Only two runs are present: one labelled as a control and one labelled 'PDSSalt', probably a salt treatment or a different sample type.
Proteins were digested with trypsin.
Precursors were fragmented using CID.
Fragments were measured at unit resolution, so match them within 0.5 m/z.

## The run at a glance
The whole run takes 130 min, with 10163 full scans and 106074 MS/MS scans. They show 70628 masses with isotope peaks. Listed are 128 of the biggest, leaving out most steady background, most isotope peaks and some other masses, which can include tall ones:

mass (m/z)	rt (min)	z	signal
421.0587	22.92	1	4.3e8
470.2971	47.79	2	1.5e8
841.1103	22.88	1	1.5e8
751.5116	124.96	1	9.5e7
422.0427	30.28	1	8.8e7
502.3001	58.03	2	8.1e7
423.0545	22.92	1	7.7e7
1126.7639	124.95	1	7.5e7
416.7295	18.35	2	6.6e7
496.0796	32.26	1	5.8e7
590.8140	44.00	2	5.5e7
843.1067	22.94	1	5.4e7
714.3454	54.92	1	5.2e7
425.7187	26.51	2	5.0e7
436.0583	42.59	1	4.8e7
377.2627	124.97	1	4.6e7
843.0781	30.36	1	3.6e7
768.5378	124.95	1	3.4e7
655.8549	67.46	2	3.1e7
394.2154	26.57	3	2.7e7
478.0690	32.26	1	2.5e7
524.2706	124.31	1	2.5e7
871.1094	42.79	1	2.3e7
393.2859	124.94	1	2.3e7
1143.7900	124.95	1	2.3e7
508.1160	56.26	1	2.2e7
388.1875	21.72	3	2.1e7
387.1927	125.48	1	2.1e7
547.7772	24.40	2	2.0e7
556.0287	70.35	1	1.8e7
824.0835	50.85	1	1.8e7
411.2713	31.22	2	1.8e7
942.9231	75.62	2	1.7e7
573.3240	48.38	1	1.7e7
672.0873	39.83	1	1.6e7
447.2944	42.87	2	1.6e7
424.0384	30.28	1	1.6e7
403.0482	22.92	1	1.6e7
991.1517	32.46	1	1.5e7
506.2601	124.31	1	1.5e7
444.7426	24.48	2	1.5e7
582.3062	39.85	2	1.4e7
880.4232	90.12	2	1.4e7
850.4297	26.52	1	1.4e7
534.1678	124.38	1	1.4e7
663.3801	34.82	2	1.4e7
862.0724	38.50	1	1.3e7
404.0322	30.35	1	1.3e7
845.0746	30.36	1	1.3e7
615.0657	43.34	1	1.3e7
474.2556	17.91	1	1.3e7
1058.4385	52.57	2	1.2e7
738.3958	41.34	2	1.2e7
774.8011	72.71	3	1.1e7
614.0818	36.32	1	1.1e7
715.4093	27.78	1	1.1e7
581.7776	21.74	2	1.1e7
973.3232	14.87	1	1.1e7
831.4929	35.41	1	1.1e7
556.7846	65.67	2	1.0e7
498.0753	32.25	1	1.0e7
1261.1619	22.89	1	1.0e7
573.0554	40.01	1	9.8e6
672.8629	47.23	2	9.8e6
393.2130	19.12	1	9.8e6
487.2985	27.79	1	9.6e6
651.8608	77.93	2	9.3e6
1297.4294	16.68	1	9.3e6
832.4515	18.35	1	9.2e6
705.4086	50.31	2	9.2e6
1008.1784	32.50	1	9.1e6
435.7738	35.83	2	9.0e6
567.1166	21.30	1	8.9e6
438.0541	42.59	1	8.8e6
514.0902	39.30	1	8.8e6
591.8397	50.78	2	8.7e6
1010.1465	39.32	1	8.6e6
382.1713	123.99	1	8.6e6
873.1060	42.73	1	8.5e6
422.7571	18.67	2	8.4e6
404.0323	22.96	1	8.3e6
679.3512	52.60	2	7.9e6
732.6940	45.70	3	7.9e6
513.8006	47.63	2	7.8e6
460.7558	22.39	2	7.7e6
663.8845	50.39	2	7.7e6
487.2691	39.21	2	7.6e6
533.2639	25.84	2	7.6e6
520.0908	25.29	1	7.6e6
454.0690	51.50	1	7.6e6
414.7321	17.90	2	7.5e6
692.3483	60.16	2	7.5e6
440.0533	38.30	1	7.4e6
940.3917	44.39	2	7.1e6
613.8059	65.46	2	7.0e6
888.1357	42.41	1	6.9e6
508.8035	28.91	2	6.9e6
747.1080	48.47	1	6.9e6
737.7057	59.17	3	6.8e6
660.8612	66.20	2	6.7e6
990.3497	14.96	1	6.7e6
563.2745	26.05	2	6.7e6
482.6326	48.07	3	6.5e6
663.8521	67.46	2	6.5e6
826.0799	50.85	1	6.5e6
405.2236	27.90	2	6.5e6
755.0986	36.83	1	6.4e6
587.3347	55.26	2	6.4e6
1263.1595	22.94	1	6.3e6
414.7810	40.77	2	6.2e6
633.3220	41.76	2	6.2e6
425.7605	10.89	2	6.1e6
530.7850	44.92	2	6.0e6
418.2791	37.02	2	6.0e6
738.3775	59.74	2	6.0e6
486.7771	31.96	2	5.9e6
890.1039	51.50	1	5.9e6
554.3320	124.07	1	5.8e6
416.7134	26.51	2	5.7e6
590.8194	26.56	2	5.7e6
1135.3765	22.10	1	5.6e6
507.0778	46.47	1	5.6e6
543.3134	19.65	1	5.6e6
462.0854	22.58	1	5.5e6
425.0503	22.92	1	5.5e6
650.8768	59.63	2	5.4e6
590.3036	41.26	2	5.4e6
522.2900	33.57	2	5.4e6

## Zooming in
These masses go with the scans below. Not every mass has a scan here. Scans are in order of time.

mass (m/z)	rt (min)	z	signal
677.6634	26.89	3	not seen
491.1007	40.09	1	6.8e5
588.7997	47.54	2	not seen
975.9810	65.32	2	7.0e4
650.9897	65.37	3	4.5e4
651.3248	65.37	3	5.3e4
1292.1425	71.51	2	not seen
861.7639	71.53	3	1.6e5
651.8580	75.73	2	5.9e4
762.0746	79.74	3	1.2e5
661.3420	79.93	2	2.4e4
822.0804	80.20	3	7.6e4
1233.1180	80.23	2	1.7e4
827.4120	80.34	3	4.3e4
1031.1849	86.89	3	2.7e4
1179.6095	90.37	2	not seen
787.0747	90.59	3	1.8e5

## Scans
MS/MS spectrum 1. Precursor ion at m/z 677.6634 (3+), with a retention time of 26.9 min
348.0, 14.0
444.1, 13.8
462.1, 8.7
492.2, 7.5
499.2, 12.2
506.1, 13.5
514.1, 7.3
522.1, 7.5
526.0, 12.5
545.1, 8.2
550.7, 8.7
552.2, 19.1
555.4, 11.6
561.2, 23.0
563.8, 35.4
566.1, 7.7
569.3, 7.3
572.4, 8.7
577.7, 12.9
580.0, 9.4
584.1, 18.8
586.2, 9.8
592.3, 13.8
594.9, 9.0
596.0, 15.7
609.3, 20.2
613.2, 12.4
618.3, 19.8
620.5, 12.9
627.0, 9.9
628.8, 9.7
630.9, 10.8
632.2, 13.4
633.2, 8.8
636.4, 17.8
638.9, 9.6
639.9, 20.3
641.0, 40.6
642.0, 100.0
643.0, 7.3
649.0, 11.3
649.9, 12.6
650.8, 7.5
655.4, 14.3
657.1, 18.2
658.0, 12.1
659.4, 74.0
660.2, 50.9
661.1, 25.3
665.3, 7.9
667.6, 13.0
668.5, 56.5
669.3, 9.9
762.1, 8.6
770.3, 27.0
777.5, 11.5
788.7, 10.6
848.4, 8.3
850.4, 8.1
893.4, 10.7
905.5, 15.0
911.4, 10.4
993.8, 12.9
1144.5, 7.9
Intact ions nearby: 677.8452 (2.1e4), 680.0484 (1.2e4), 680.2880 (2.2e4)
Peak labels: 609.3 is y(5)+; 563.8 is y(10)++; 613.2 is y(11)++; 642.0 is y(12)++; 618.3 is b(6)+; 905.5 is b(9)+; 668.5 is b(13)++; 893.4 is b(17)++; 592.3 is y(5)-NH3+; 659.4 is b(13)-H2O++; 499.2 is y(9)++ or b(5)-H2O+
Rank 1: SGKIMTMGVEGEDSLYSVK
Confidence: 75%
Alternatives: other (25%)

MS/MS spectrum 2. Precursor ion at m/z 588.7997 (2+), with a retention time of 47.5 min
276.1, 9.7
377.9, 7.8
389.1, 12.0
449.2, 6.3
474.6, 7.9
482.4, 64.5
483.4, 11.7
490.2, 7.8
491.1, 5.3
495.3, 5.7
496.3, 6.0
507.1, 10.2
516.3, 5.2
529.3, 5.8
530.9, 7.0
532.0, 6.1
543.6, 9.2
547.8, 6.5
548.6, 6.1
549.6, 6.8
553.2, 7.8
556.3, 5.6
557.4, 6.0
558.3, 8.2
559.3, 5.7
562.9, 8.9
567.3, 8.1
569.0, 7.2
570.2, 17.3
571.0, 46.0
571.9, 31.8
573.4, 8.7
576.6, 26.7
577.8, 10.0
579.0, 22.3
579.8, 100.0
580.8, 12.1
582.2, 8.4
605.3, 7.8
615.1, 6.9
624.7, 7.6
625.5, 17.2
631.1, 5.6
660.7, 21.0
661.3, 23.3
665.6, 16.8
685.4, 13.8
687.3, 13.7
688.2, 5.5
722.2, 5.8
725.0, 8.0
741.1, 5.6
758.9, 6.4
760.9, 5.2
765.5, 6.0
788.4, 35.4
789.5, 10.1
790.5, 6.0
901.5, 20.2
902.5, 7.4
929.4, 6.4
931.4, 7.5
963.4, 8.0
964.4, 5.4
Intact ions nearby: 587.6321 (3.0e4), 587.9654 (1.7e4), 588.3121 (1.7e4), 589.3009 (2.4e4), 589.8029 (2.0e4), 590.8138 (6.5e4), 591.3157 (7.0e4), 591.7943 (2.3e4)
Peak labels: 558.3 is y(5)+; 687.3 is y(6)+; 788.4 is y(7)+; 901.5 is y(8)+; 276.1 is b(2)+; 389.1 is b(3)+; 490.2 is b(4)+; 579.8 is p-H2O++; 688.2 is y(6)+ isotope; 789.5 is y(7)+ isotope; 902.5 is y(8)+ isotope
Rank 1: C[+57.0215]DLTENLALK
Confidence: 90%
Alternatives: nothing close

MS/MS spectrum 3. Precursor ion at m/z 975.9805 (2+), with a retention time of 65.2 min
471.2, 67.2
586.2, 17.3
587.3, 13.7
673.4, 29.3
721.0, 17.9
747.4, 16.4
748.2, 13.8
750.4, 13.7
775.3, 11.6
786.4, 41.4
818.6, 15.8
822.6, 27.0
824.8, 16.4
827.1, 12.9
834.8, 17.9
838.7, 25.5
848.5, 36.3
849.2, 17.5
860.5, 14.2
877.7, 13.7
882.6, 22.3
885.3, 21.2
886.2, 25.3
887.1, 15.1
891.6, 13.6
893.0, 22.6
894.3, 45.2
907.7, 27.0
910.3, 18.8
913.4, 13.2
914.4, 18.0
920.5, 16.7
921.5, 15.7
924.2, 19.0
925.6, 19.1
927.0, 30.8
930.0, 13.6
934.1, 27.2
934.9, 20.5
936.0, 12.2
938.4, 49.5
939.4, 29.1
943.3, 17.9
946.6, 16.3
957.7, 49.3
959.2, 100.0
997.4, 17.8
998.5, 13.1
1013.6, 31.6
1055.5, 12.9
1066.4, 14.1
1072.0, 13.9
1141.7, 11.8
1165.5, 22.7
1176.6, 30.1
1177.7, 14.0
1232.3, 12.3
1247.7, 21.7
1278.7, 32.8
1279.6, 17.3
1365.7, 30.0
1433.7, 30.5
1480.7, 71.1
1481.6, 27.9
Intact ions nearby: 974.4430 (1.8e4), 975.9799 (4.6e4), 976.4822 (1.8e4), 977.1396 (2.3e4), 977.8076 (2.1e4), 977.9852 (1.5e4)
Peak labels: 471.2 is y(4)+; 586.2 is y(5)+; 673.4 is y(6)+; 786.4 is y(7)+; 1013.6 is y(9)+; 1176.6 is y(10)+; 1247.7 is y(11)+; 1433.7 is y(13)+; 838.7 is y(15)++; 775.3 is b(7)+; 938.4 is b(8)+; 1066.4 is b(9)+; 1165.5 is b(10)+; 1278.7 is b(11)+; 1365.7 is b(12)+; 1480.7 is b(13)+; 747.4 is a(7)+; 939.4 is b(8)+ isotope; 1177.7 is y(10)+ isotope; 1279.6 is b(11)+ isotope; 1481.6 is b(13)+ isotope
Rank 1: FQELGEAYQVLSDPAQR
Confidence: 99%
Alternatives: nothing close

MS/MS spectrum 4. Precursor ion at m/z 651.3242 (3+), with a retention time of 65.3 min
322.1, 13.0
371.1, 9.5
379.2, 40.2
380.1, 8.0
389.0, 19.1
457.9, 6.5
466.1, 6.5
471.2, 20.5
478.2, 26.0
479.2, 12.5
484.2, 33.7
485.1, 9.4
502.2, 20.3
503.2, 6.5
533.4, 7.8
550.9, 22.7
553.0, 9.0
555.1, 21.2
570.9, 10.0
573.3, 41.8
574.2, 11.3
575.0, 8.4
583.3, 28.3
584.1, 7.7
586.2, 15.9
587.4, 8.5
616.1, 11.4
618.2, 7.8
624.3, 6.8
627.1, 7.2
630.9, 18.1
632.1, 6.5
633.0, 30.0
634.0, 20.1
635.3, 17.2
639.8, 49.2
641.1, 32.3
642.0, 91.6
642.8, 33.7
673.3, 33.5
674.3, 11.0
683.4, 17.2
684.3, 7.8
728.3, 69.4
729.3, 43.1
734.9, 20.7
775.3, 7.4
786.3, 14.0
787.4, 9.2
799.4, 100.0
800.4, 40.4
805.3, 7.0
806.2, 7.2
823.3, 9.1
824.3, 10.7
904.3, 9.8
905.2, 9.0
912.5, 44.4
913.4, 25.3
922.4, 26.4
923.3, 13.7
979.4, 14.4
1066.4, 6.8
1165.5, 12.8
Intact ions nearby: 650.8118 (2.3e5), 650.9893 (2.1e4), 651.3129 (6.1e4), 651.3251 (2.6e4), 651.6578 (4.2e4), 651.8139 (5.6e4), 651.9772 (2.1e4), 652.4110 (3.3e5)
Peak labels: 471.2 is y(4)+; 586.2 is y(5)+; 673.3 is y(6)+; 786.3 is y(7)+; 624.3 is y(11)++; 775.3 is b(7)+; 1066.4 is b(9)+; 1165.5 is b(10)+; 583.3 is b(10)++; 639.8 is b(11)++; 683.4 is b(12)++; 630.9 is b(11)-H2O++; 674.3 is y(6)+ isotope; 787.4 is y(7)+ isotope
Rank 1: FQELGEAYQVLSDPAQR selected as M+1
Confidence: 90%
Alternatives: nothing close

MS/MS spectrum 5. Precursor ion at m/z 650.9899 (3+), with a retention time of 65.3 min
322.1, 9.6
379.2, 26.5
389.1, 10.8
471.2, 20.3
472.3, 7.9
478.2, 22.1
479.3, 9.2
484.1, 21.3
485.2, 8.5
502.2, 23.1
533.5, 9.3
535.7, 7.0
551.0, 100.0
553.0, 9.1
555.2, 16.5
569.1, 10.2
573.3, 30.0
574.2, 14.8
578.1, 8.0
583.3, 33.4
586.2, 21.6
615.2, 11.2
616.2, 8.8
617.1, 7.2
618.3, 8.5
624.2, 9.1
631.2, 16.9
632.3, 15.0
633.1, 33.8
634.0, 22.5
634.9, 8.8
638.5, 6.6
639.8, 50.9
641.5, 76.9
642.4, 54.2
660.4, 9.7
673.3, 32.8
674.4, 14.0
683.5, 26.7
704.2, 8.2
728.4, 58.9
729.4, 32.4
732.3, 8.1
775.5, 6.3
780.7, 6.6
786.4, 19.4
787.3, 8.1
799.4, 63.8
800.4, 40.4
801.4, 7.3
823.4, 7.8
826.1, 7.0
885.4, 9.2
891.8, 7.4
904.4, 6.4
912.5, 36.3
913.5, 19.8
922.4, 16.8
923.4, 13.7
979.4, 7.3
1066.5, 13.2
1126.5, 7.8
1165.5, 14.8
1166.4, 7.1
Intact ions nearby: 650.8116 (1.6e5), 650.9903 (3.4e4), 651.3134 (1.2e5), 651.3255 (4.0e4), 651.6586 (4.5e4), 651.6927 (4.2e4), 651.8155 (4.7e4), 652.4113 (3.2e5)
The same neutral mass as scan 3, at another charge and at about the same time. Shared peaks include scan 3's b(7)+, b(9)+, b(10)+, y(4)+, y(5)+, y(6)+ and y(7)+.
Peak labels: 471.2 is y(4)+; 586.2 is y(5)+; 673.3 is y(6)+; 786.4 is y(7)+; 885.4 is y(8)+; 624.2 is y(11)++; 704.2 is b(6)+; 775.5 is b(7)+; 1066.5 is b(9)+; 1165.5 is b(10)+; 583.3 is b(10)++; 639.8 is b(11)++; 683.5 is b(12)++; 569.1 is y(5)-NH3+; 472.3 is y(4)+ isotope; 674.4 is y(6)+ isotope; 787.3 is y(7)+ isotope; 1166.4 is b(10)+ isotope
Rank 1: FQELGEAYQVLSDPAQR
Confidence: 90%
Alternatives: nothing close

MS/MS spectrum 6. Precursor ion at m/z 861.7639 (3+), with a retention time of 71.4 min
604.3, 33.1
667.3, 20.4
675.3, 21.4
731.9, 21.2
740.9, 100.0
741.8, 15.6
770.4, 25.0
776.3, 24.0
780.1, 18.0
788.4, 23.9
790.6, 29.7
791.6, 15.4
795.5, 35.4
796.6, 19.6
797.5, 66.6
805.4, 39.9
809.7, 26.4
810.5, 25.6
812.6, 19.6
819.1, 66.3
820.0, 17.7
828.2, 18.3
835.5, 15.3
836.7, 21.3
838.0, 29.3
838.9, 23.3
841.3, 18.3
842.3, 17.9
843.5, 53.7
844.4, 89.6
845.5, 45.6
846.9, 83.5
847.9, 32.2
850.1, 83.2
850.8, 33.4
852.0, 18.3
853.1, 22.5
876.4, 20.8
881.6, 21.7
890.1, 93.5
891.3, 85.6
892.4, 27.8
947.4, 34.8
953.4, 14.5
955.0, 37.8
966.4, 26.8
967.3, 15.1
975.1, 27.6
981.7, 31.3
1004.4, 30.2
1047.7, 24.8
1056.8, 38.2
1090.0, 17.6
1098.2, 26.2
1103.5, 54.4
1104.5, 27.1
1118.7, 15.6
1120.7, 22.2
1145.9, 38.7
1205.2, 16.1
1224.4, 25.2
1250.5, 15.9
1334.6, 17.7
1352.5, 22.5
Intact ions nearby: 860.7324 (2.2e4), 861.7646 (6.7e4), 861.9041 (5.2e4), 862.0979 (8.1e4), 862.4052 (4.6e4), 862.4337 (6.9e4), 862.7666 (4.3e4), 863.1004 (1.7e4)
Peak labels: 604.3 is y(5)+; 675.3 is y(6)+; 776.3 is y(7)+; 1118.7 is y(10)+; 740.9 is y(13)++; 819.1 is y(15)++; 890.1 is y(17)++; 975.1 is y(19)++; 1056.8 is y(20)++; 1120.7 is y(21)++; 805.4 is b(8)+; 876.4 is b(9)+; 947.4 is b(10)+; 1103.5 is b(12)+; 1250.5 is b(13)+; 846.9 is b(17)++; 955.0 is b(19)++; 1098.2 is b(22)++; 1205.2 is b(24)++; 838.0 is b(17)-H2O++; 667.3 is y(12)++ or b(14)-H2O++; 790.6 is y(14)++ or b(16)++; 1004.4 is b(11)+ or y(9)+; 1047.7 is b(21)++ or y(20)-H2O++; 1104.5 is b(12)+ isotope
Rank 1: ANASQYGLAAGVFTNNLDTANTLTR
Confidence: 99%
Alternatives: nothing close

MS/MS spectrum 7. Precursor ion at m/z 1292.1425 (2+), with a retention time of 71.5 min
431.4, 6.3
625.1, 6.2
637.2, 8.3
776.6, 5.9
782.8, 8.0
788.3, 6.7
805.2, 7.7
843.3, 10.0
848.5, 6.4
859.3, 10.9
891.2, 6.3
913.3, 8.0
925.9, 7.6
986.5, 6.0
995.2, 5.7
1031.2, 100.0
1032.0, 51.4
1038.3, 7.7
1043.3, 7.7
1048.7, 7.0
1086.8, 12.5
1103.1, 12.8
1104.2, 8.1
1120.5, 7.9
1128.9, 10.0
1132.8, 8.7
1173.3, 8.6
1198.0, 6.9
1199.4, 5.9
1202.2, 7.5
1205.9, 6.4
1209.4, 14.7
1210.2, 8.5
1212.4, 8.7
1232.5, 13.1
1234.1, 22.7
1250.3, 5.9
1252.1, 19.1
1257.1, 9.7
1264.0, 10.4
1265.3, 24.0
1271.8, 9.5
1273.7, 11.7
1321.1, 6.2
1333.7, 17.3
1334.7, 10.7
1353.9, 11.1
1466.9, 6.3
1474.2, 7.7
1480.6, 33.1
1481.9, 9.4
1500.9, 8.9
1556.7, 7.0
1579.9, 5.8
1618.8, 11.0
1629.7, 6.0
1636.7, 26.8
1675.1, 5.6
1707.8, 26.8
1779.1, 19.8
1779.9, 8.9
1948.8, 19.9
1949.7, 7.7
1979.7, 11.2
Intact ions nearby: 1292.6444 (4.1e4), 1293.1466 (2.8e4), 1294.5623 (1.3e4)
Same neutral mass as scan 6, at another charge and at about the same time. Shared peaks include scan 6's b(8)+, b(13)+, y(7)+ and y(21)++.
Peak labels: 776.6 is y(7)+; 891.2 is y(8)+; 1232.5 is y(11)+; 1333.7 is y(12)+; 1480.6 is y(13)+; 1636.7 is y(15)+; 1707.8 is y(16)+; 1948.8 is y(19)+; 1120.5 is y(21)++; 1199.4 is y(23)++; 805.2 is b(8)+; 1250.3 is b(13)+; 1979.7 is b(20)+; 1618.8 is y(15)-H2O+; 788.3 is b(8)-NH3+; 859.3 is b(9)-NH3+; 848.5 is a(9)+; 1334.7 is y(12)+ isotope; 1949.7 is y(19)+ isotope
Rank 1: ANASQYGLAAGVFTNNLDTANTLTR
Confidence: 99%
Alternatives: nothing close

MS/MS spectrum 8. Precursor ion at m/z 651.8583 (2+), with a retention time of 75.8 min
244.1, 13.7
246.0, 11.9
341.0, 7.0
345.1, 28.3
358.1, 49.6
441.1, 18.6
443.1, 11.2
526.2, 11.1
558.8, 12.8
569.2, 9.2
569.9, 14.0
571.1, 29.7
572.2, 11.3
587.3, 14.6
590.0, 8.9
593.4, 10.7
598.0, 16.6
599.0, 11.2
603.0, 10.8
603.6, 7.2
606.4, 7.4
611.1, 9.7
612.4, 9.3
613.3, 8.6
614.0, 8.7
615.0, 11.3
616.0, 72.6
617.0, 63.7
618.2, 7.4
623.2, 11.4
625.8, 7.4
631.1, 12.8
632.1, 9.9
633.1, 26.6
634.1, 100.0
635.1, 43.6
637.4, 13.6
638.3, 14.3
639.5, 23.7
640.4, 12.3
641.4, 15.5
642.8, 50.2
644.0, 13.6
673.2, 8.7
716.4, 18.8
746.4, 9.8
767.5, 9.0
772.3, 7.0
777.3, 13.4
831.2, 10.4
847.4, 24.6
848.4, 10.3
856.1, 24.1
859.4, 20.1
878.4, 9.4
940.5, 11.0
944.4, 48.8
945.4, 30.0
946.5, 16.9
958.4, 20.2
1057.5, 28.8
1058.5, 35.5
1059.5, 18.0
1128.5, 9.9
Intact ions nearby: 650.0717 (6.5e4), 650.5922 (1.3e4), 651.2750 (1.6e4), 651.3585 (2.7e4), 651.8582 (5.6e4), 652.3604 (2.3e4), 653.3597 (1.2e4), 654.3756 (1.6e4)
Peak labels: 246.0 is y(2)+; 345.1 is y(3)+; 847.4 is y(7)+; 946.5 is y(8)+; 558.8 is y(10)++; 958.4 is b(9)+; 1057.5 is b(10)+; 1128.5 is b(11)+; 940.5 is b(9)-H2O+; 587.3 is b(6)+ or y(5)+; 716.4 is y(6)+ or b(7)+; 642.8 is p-H2O++; 848.4 is y(7)+ isotope
Rank 1: SVVAVMEELVAR
Confidence: 99%
Alternatives: nothing close

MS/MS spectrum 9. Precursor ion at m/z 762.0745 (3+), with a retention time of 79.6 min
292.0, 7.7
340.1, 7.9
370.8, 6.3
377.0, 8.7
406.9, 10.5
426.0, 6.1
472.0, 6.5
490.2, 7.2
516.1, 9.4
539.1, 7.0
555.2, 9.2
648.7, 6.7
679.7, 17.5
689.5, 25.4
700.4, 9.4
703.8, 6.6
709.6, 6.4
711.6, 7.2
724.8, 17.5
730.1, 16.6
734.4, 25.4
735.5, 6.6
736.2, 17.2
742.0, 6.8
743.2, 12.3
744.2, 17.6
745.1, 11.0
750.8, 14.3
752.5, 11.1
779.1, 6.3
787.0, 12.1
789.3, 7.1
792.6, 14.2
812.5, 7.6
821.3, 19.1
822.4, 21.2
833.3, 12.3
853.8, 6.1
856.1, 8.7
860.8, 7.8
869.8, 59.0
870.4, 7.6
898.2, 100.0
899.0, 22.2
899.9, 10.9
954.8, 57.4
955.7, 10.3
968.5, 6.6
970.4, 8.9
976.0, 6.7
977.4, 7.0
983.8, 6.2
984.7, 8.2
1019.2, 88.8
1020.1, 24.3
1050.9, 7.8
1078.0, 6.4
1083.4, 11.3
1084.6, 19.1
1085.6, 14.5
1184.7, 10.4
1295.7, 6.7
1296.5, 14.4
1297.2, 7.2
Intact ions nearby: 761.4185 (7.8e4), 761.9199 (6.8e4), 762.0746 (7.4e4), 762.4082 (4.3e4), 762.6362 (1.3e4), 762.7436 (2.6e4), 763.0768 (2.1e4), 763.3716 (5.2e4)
Peak labels: 736.2 is y(13)++; 792.6 is y(14)++; 821.3 is y(15)++; 869.8 is y(16)++; 898.2 is y(17)++; 954.8 is y(18)++; 1019.2 is y(19)++; 377.0 is b(3)+; 490.2 is b(4)+; 822.4 is b(16)++; 340.1 is y(3)-NH3+
Rank 1: SC[+57.0215]ELGPGILGNIFDGIQRPLK
Confidence: 90%
Alternatives: nothing close

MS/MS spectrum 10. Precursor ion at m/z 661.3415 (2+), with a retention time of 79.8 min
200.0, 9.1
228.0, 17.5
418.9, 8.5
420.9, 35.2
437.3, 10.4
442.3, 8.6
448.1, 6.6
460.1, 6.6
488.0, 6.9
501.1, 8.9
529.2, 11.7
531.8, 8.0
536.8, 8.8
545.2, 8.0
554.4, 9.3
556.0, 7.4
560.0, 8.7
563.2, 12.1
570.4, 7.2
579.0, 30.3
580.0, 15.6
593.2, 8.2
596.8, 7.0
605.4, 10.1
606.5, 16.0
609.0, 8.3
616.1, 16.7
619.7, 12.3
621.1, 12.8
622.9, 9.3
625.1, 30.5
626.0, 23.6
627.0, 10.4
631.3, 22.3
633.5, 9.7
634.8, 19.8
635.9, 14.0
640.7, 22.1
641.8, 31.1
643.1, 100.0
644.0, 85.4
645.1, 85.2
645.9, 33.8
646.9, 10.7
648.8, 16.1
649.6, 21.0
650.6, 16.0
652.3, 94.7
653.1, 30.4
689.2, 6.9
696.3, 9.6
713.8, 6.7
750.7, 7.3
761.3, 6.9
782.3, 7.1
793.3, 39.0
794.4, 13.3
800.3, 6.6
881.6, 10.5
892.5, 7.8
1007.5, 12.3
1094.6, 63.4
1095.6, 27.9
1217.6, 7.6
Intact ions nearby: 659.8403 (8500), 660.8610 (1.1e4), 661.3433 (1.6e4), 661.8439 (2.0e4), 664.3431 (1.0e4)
Peak labels: 460.1 is y(4)+; 793.3 is y(6)+; 892.5 is y(7)+; 1007.5 is y(8)+; 1094.6 is y(9)+; 228.0 is b(2)+; 529.2 is b(5)+; 442.3 is y(4)-H2O+; 200.0 is a(2)+; 652.3 is p-H2O++; 794.4 is y(6)+ isotope; 1095.6 is y(9)+ isotope
Rank 1: NLSDVFWEAIK
Confidence: 99%
Alternatives: nothing close

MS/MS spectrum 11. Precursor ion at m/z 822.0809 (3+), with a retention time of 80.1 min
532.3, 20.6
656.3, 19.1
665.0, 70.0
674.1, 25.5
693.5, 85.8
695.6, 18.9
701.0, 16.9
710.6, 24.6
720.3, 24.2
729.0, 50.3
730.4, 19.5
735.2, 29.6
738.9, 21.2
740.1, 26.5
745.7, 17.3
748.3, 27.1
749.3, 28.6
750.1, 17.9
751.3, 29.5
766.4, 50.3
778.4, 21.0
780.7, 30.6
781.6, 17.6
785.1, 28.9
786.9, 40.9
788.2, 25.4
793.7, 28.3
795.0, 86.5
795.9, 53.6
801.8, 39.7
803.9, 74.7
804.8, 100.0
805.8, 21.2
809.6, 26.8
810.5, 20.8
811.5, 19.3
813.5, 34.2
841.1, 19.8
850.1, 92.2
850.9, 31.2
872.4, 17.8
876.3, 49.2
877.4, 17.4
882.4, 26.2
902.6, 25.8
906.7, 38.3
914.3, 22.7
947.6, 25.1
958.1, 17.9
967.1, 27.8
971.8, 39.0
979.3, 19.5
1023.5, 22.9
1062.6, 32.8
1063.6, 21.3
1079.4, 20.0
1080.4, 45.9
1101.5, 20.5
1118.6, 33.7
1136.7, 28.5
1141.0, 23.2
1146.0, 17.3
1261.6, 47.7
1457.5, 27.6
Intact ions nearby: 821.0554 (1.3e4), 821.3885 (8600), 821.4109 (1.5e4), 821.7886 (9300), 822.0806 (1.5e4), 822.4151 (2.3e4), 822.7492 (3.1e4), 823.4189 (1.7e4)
Peak labels: 532.3 is y(4)+; 748.3 is y(6)+; 876.3 is y(7)+; 947.6 is y(8)+; 1118.6 is y(10)+; 665.0 is y(12)++; 693.5 is y(13)++; 729.0 is y(14)++; 850.1 is y(16)++; 906.7 is y(17)++; 766.4 is b(6)+; 1079.4 is b(9)+; 674.1 is b(12)++; 795.0 is b(15)++; 902.6 is b(17)++; 967.1 is b(18)++; 1023.5 is b(19)++; 1080.4 is b(20)++; 1146.0 is b(21)++; 730.4 is y(6)-H2O+; 1101.5 is y(10)-NH3+; 749.3 is b(6)-NH3+; 958.1 is b(18)-H2O++; 1136.7 is b(21)-H2O++ or b(10)+; 750.1 is b(6)-NH3+ isotope; 877.4 is y(7)+ isotope
Rank 1: FYNDLLNQAGPLGNAQSELLMR
Confidence: 90%
Alternatives: nothing close

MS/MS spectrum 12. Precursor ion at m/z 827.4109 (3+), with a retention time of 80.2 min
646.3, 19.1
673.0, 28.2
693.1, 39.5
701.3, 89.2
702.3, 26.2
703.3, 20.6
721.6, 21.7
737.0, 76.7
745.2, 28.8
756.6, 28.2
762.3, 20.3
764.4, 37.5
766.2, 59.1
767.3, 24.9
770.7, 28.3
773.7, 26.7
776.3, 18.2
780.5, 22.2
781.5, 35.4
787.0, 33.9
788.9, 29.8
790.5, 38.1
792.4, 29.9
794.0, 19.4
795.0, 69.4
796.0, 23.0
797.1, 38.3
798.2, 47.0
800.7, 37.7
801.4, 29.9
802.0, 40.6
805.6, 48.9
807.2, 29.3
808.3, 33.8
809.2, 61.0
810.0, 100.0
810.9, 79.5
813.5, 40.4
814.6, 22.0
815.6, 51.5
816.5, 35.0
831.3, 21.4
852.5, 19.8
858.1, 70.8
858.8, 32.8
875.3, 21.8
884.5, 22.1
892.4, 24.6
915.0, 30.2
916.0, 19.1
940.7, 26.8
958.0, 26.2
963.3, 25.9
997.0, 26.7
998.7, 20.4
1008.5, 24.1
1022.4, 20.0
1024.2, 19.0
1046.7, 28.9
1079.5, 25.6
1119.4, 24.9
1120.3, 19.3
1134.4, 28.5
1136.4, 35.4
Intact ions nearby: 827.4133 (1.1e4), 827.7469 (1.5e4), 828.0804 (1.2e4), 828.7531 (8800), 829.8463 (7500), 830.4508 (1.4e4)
Compared with scan 11, the neutral mass is about 15.99 Da heavier. Shared peaks include scan 11's b(6)+, b(9)+ and b(15)++. Shifted by that mass, divided by the ion's charge: scan 11's y(6)+ to 764.4, y(7)+ to 892.4, y(8)+ to 963.3, y(10)+ to 1134.4, y(12)++ to 673.0.
Peak labels: 764.4 is y(6)+; 892.4 is y(7)+; 963.3 is y(8)+; 1134.4 is y(10)+; 673.0 is y(12)++; 701.3 is y(13)++; 737.0 is y(14)++; 800.7 is y(15)++; 858.1 is y(16)++; 915.0 is y(17)++; 766.2 is b(6)+; 1008.5 is b(8)+; 1079.5 is b(9)+; 1136.4 is b(10)+; 795.0 is b(15)++; 858.8 is b(16)++; 875.3 is y(7)-NH3+; 1119.4 is b(10)-NH3+; 767.3 is b(6)+ isotope; 1120.3 is b(10)-NH3+ isotope
Rank 1: FYNDLLNQAGPLGNAQSELLM[+15.9949]R
Confidence: 90%
Alternatives: nothing close

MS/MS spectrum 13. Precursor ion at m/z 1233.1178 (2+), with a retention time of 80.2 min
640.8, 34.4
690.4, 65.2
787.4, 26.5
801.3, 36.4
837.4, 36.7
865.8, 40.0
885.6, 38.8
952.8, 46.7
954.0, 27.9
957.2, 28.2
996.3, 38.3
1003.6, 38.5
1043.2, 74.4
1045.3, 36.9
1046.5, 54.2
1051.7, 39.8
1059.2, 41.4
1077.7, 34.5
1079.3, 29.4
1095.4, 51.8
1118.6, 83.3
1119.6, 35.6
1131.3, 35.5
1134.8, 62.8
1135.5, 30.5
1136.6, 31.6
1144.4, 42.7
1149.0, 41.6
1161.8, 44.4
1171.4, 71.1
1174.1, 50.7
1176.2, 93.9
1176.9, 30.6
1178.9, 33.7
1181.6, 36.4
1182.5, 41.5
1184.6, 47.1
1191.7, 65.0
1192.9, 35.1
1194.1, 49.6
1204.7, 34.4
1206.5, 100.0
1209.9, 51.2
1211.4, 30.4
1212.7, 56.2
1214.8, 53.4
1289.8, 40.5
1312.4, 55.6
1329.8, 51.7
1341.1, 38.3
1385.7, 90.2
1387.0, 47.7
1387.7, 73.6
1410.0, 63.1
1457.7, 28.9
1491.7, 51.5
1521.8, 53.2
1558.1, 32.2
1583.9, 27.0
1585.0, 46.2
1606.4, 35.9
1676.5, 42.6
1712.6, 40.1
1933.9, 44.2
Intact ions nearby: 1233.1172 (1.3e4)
Peak labels: 1118.6 is y(10)+; 1385.7 is y(13)+; 1585.0 is y(15)+; 1077.7 is y(20)++; 1079.3 is b(9)+; 1136.6 is b(10)+; 1119.6 is y(10)+ isotope
Rank 1: FYNDLLNQAGPLGNAQSELLMR selected as M+1
Confidence: 40%
Alternatives: PPAFTPC[+57.0215]PARPHLAAM[+15.9949]TARVC[+57.0215]K (10%); FYNDLLNQAGPLGN[+0.9840]AQSELLMR (10%); other (40%)

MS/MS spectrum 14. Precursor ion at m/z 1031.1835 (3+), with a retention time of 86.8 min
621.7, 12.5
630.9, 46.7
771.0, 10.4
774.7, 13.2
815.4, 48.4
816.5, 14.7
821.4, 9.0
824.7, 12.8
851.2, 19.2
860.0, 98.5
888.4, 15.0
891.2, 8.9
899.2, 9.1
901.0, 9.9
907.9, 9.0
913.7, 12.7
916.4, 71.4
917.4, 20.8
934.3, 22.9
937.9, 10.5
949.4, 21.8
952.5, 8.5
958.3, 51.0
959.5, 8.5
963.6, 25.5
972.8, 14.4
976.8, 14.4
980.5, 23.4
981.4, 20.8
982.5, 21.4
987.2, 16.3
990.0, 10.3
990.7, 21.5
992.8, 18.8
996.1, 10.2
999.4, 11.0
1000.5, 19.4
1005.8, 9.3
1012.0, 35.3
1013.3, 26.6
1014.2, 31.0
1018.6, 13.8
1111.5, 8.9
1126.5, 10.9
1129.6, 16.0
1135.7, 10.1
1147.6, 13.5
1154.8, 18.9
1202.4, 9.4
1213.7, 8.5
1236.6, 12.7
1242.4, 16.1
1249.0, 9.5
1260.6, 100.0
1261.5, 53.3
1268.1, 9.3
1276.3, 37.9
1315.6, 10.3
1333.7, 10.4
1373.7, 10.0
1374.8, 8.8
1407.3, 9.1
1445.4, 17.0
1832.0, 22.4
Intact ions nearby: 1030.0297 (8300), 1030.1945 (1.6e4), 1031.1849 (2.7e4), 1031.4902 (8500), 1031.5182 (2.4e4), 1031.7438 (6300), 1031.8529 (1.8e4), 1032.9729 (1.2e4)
Peak labels: 934.3 is y(8)+; 1260.6 is y(12)+; 630.9 is y(12)++; 1373.7 is y(13)+; 1276.3 is y(24)++; 1147.6 is b(11)+; 1333.7 is b(12)+; 774.7 is b(15)++; 824.7 is b(16)++; 860.0 is b(17)++; 1832.0 is b(18)+; 1000.5 is b(20)++; 1129.6 is b(11)-H2O+; 1315.6 is b(12)-H2O+; 815.4 is b(16)-H2O++; 1261.5 is y(12)+ isotope; 1374.8 is y(13)+ isotope
Rank 1: VGGTIIYDNTLWGGTVALPAGTPMSDLDTR
Confidence: 60%
Alternatives: other (40%)

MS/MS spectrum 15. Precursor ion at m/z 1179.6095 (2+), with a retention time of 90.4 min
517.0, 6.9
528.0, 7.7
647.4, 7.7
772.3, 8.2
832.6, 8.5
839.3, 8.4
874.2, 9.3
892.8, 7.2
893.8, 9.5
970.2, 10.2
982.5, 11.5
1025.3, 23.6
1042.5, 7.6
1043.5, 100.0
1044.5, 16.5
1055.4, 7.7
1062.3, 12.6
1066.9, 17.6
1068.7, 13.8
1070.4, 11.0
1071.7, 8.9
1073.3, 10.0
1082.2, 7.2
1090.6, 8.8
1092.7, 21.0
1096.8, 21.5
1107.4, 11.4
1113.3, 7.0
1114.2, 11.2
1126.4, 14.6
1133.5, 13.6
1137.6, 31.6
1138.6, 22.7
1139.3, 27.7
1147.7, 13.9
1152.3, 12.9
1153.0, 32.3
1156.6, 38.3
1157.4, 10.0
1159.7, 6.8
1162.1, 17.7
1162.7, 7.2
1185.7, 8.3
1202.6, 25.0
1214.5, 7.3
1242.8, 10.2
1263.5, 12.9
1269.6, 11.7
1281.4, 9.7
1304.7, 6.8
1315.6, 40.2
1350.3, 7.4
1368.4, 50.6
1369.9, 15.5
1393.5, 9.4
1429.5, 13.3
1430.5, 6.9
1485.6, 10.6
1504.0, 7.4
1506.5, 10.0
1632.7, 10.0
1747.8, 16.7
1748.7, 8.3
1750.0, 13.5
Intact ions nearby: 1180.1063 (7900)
Peak labels: 1043.5 is y(9)+; 1156.6 is y(10)+; 1269.6 is y(11)+; 1485.6 is y(13)+; 1632.7 is y(14)+; 1747.8 is y(15)+; 1073.3 is y(19)++; 1202.6 is b(11)+; 1315.6 is b(12)+; 1044.5 is y(9)+ isotope; 1157.4 is y(10)+ isotope; 1748.7 is y(15)+ isotope
Rank 1: VNAVNLDFSEILPEEVEAELK
Confidence: 90%
Alternatives: nothing close

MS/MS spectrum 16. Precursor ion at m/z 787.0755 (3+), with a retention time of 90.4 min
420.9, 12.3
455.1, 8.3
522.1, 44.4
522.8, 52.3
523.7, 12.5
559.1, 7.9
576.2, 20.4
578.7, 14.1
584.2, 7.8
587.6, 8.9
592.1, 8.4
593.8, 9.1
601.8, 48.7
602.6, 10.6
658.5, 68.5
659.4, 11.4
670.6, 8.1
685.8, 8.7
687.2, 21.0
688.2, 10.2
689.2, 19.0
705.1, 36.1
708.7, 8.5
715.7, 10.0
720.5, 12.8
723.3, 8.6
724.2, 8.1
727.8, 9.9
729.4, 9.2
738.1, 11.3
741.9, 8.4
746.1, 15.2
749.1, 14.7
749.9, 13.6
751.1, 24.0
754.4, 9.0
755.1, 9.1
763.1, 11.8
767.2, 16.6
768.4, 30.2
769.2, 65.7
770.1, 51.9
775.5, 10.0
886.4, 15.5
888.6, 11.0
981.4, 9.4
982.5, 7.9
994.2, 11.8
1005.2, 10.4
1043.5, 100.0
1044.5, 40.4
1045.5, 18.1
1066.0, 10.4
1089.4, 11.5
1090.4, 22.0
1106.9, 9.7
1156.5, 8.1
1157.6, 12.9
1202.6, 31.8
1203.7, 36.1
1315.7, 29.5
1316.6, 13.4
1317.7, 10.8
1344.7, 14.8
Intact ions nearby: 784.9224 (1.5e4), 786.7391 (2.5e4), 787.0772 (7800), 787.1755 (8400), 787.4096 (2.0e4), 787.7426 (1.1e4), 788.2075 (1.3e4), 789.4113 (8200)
Peak labels: 1043.5 is y(9)+; 522.1 is y(9)++; 1156.5 is y(10)+; 578.7 is y(10)++; 1089.4 is b(10)+; 1202.6 is b(11)+; 601.8 is b(11)++; 1315.7 is b(12)+; 658.5 is b(12)++; 1106.9 is b(20)++; 1044.5 is y(9)+ isotope; 1316.6 is b(12)+ isotope
Rank 1: VNAVNLDFSEILPEEVEAELK selected as M+1
Confidence: 60%
Alternatives: other (40%)

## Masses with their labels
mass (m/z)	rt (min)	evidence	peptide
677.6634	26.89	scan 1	SGKIMTMGVEGEDSLYSVK (uncertain)
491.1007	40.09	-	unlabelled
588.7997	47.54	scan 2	C[+57.0215]DLTENLALK
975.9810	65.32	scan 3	FQELGEAYQVLSDPAQR
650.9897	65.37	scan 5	FQELGEAYQVLSDPAQR
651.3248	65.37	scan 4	FQELGEAYQVLSDPAQR selected as M+1
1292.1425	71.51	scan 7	ANASQYGLAAGVFTNNLDTANTLTR
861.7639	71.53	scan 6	ANASQYGLAAGVFTNNLDTANTLTR
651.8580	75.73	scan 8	SVVAVMEELVAR
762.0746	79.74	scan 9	SC[+57.0215]ELGPGILGNIFDGIQRPLK
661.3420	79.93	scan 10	NLSDVFWEAIK
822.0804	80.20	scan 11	FYNDLLNQAGPLGNAQSELLMR
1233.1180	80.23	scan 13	FYNDLLNQAGPLGNAQSELLMR selected as M+1 (only a guess)
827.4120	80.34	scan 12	FYNDLLNQAGPLGNAQSELLM[+15.9949]R
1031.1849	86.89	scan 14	VGGTIIYDNTLWGGTVALPAGTPMSDLDTR (uncertain)
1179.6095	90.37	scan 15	VNAVNLDFSEILPEEVEAELK
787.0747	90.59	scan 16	VNAVNLDFSEILPEEVEAELK selected as M+1 (uncertain)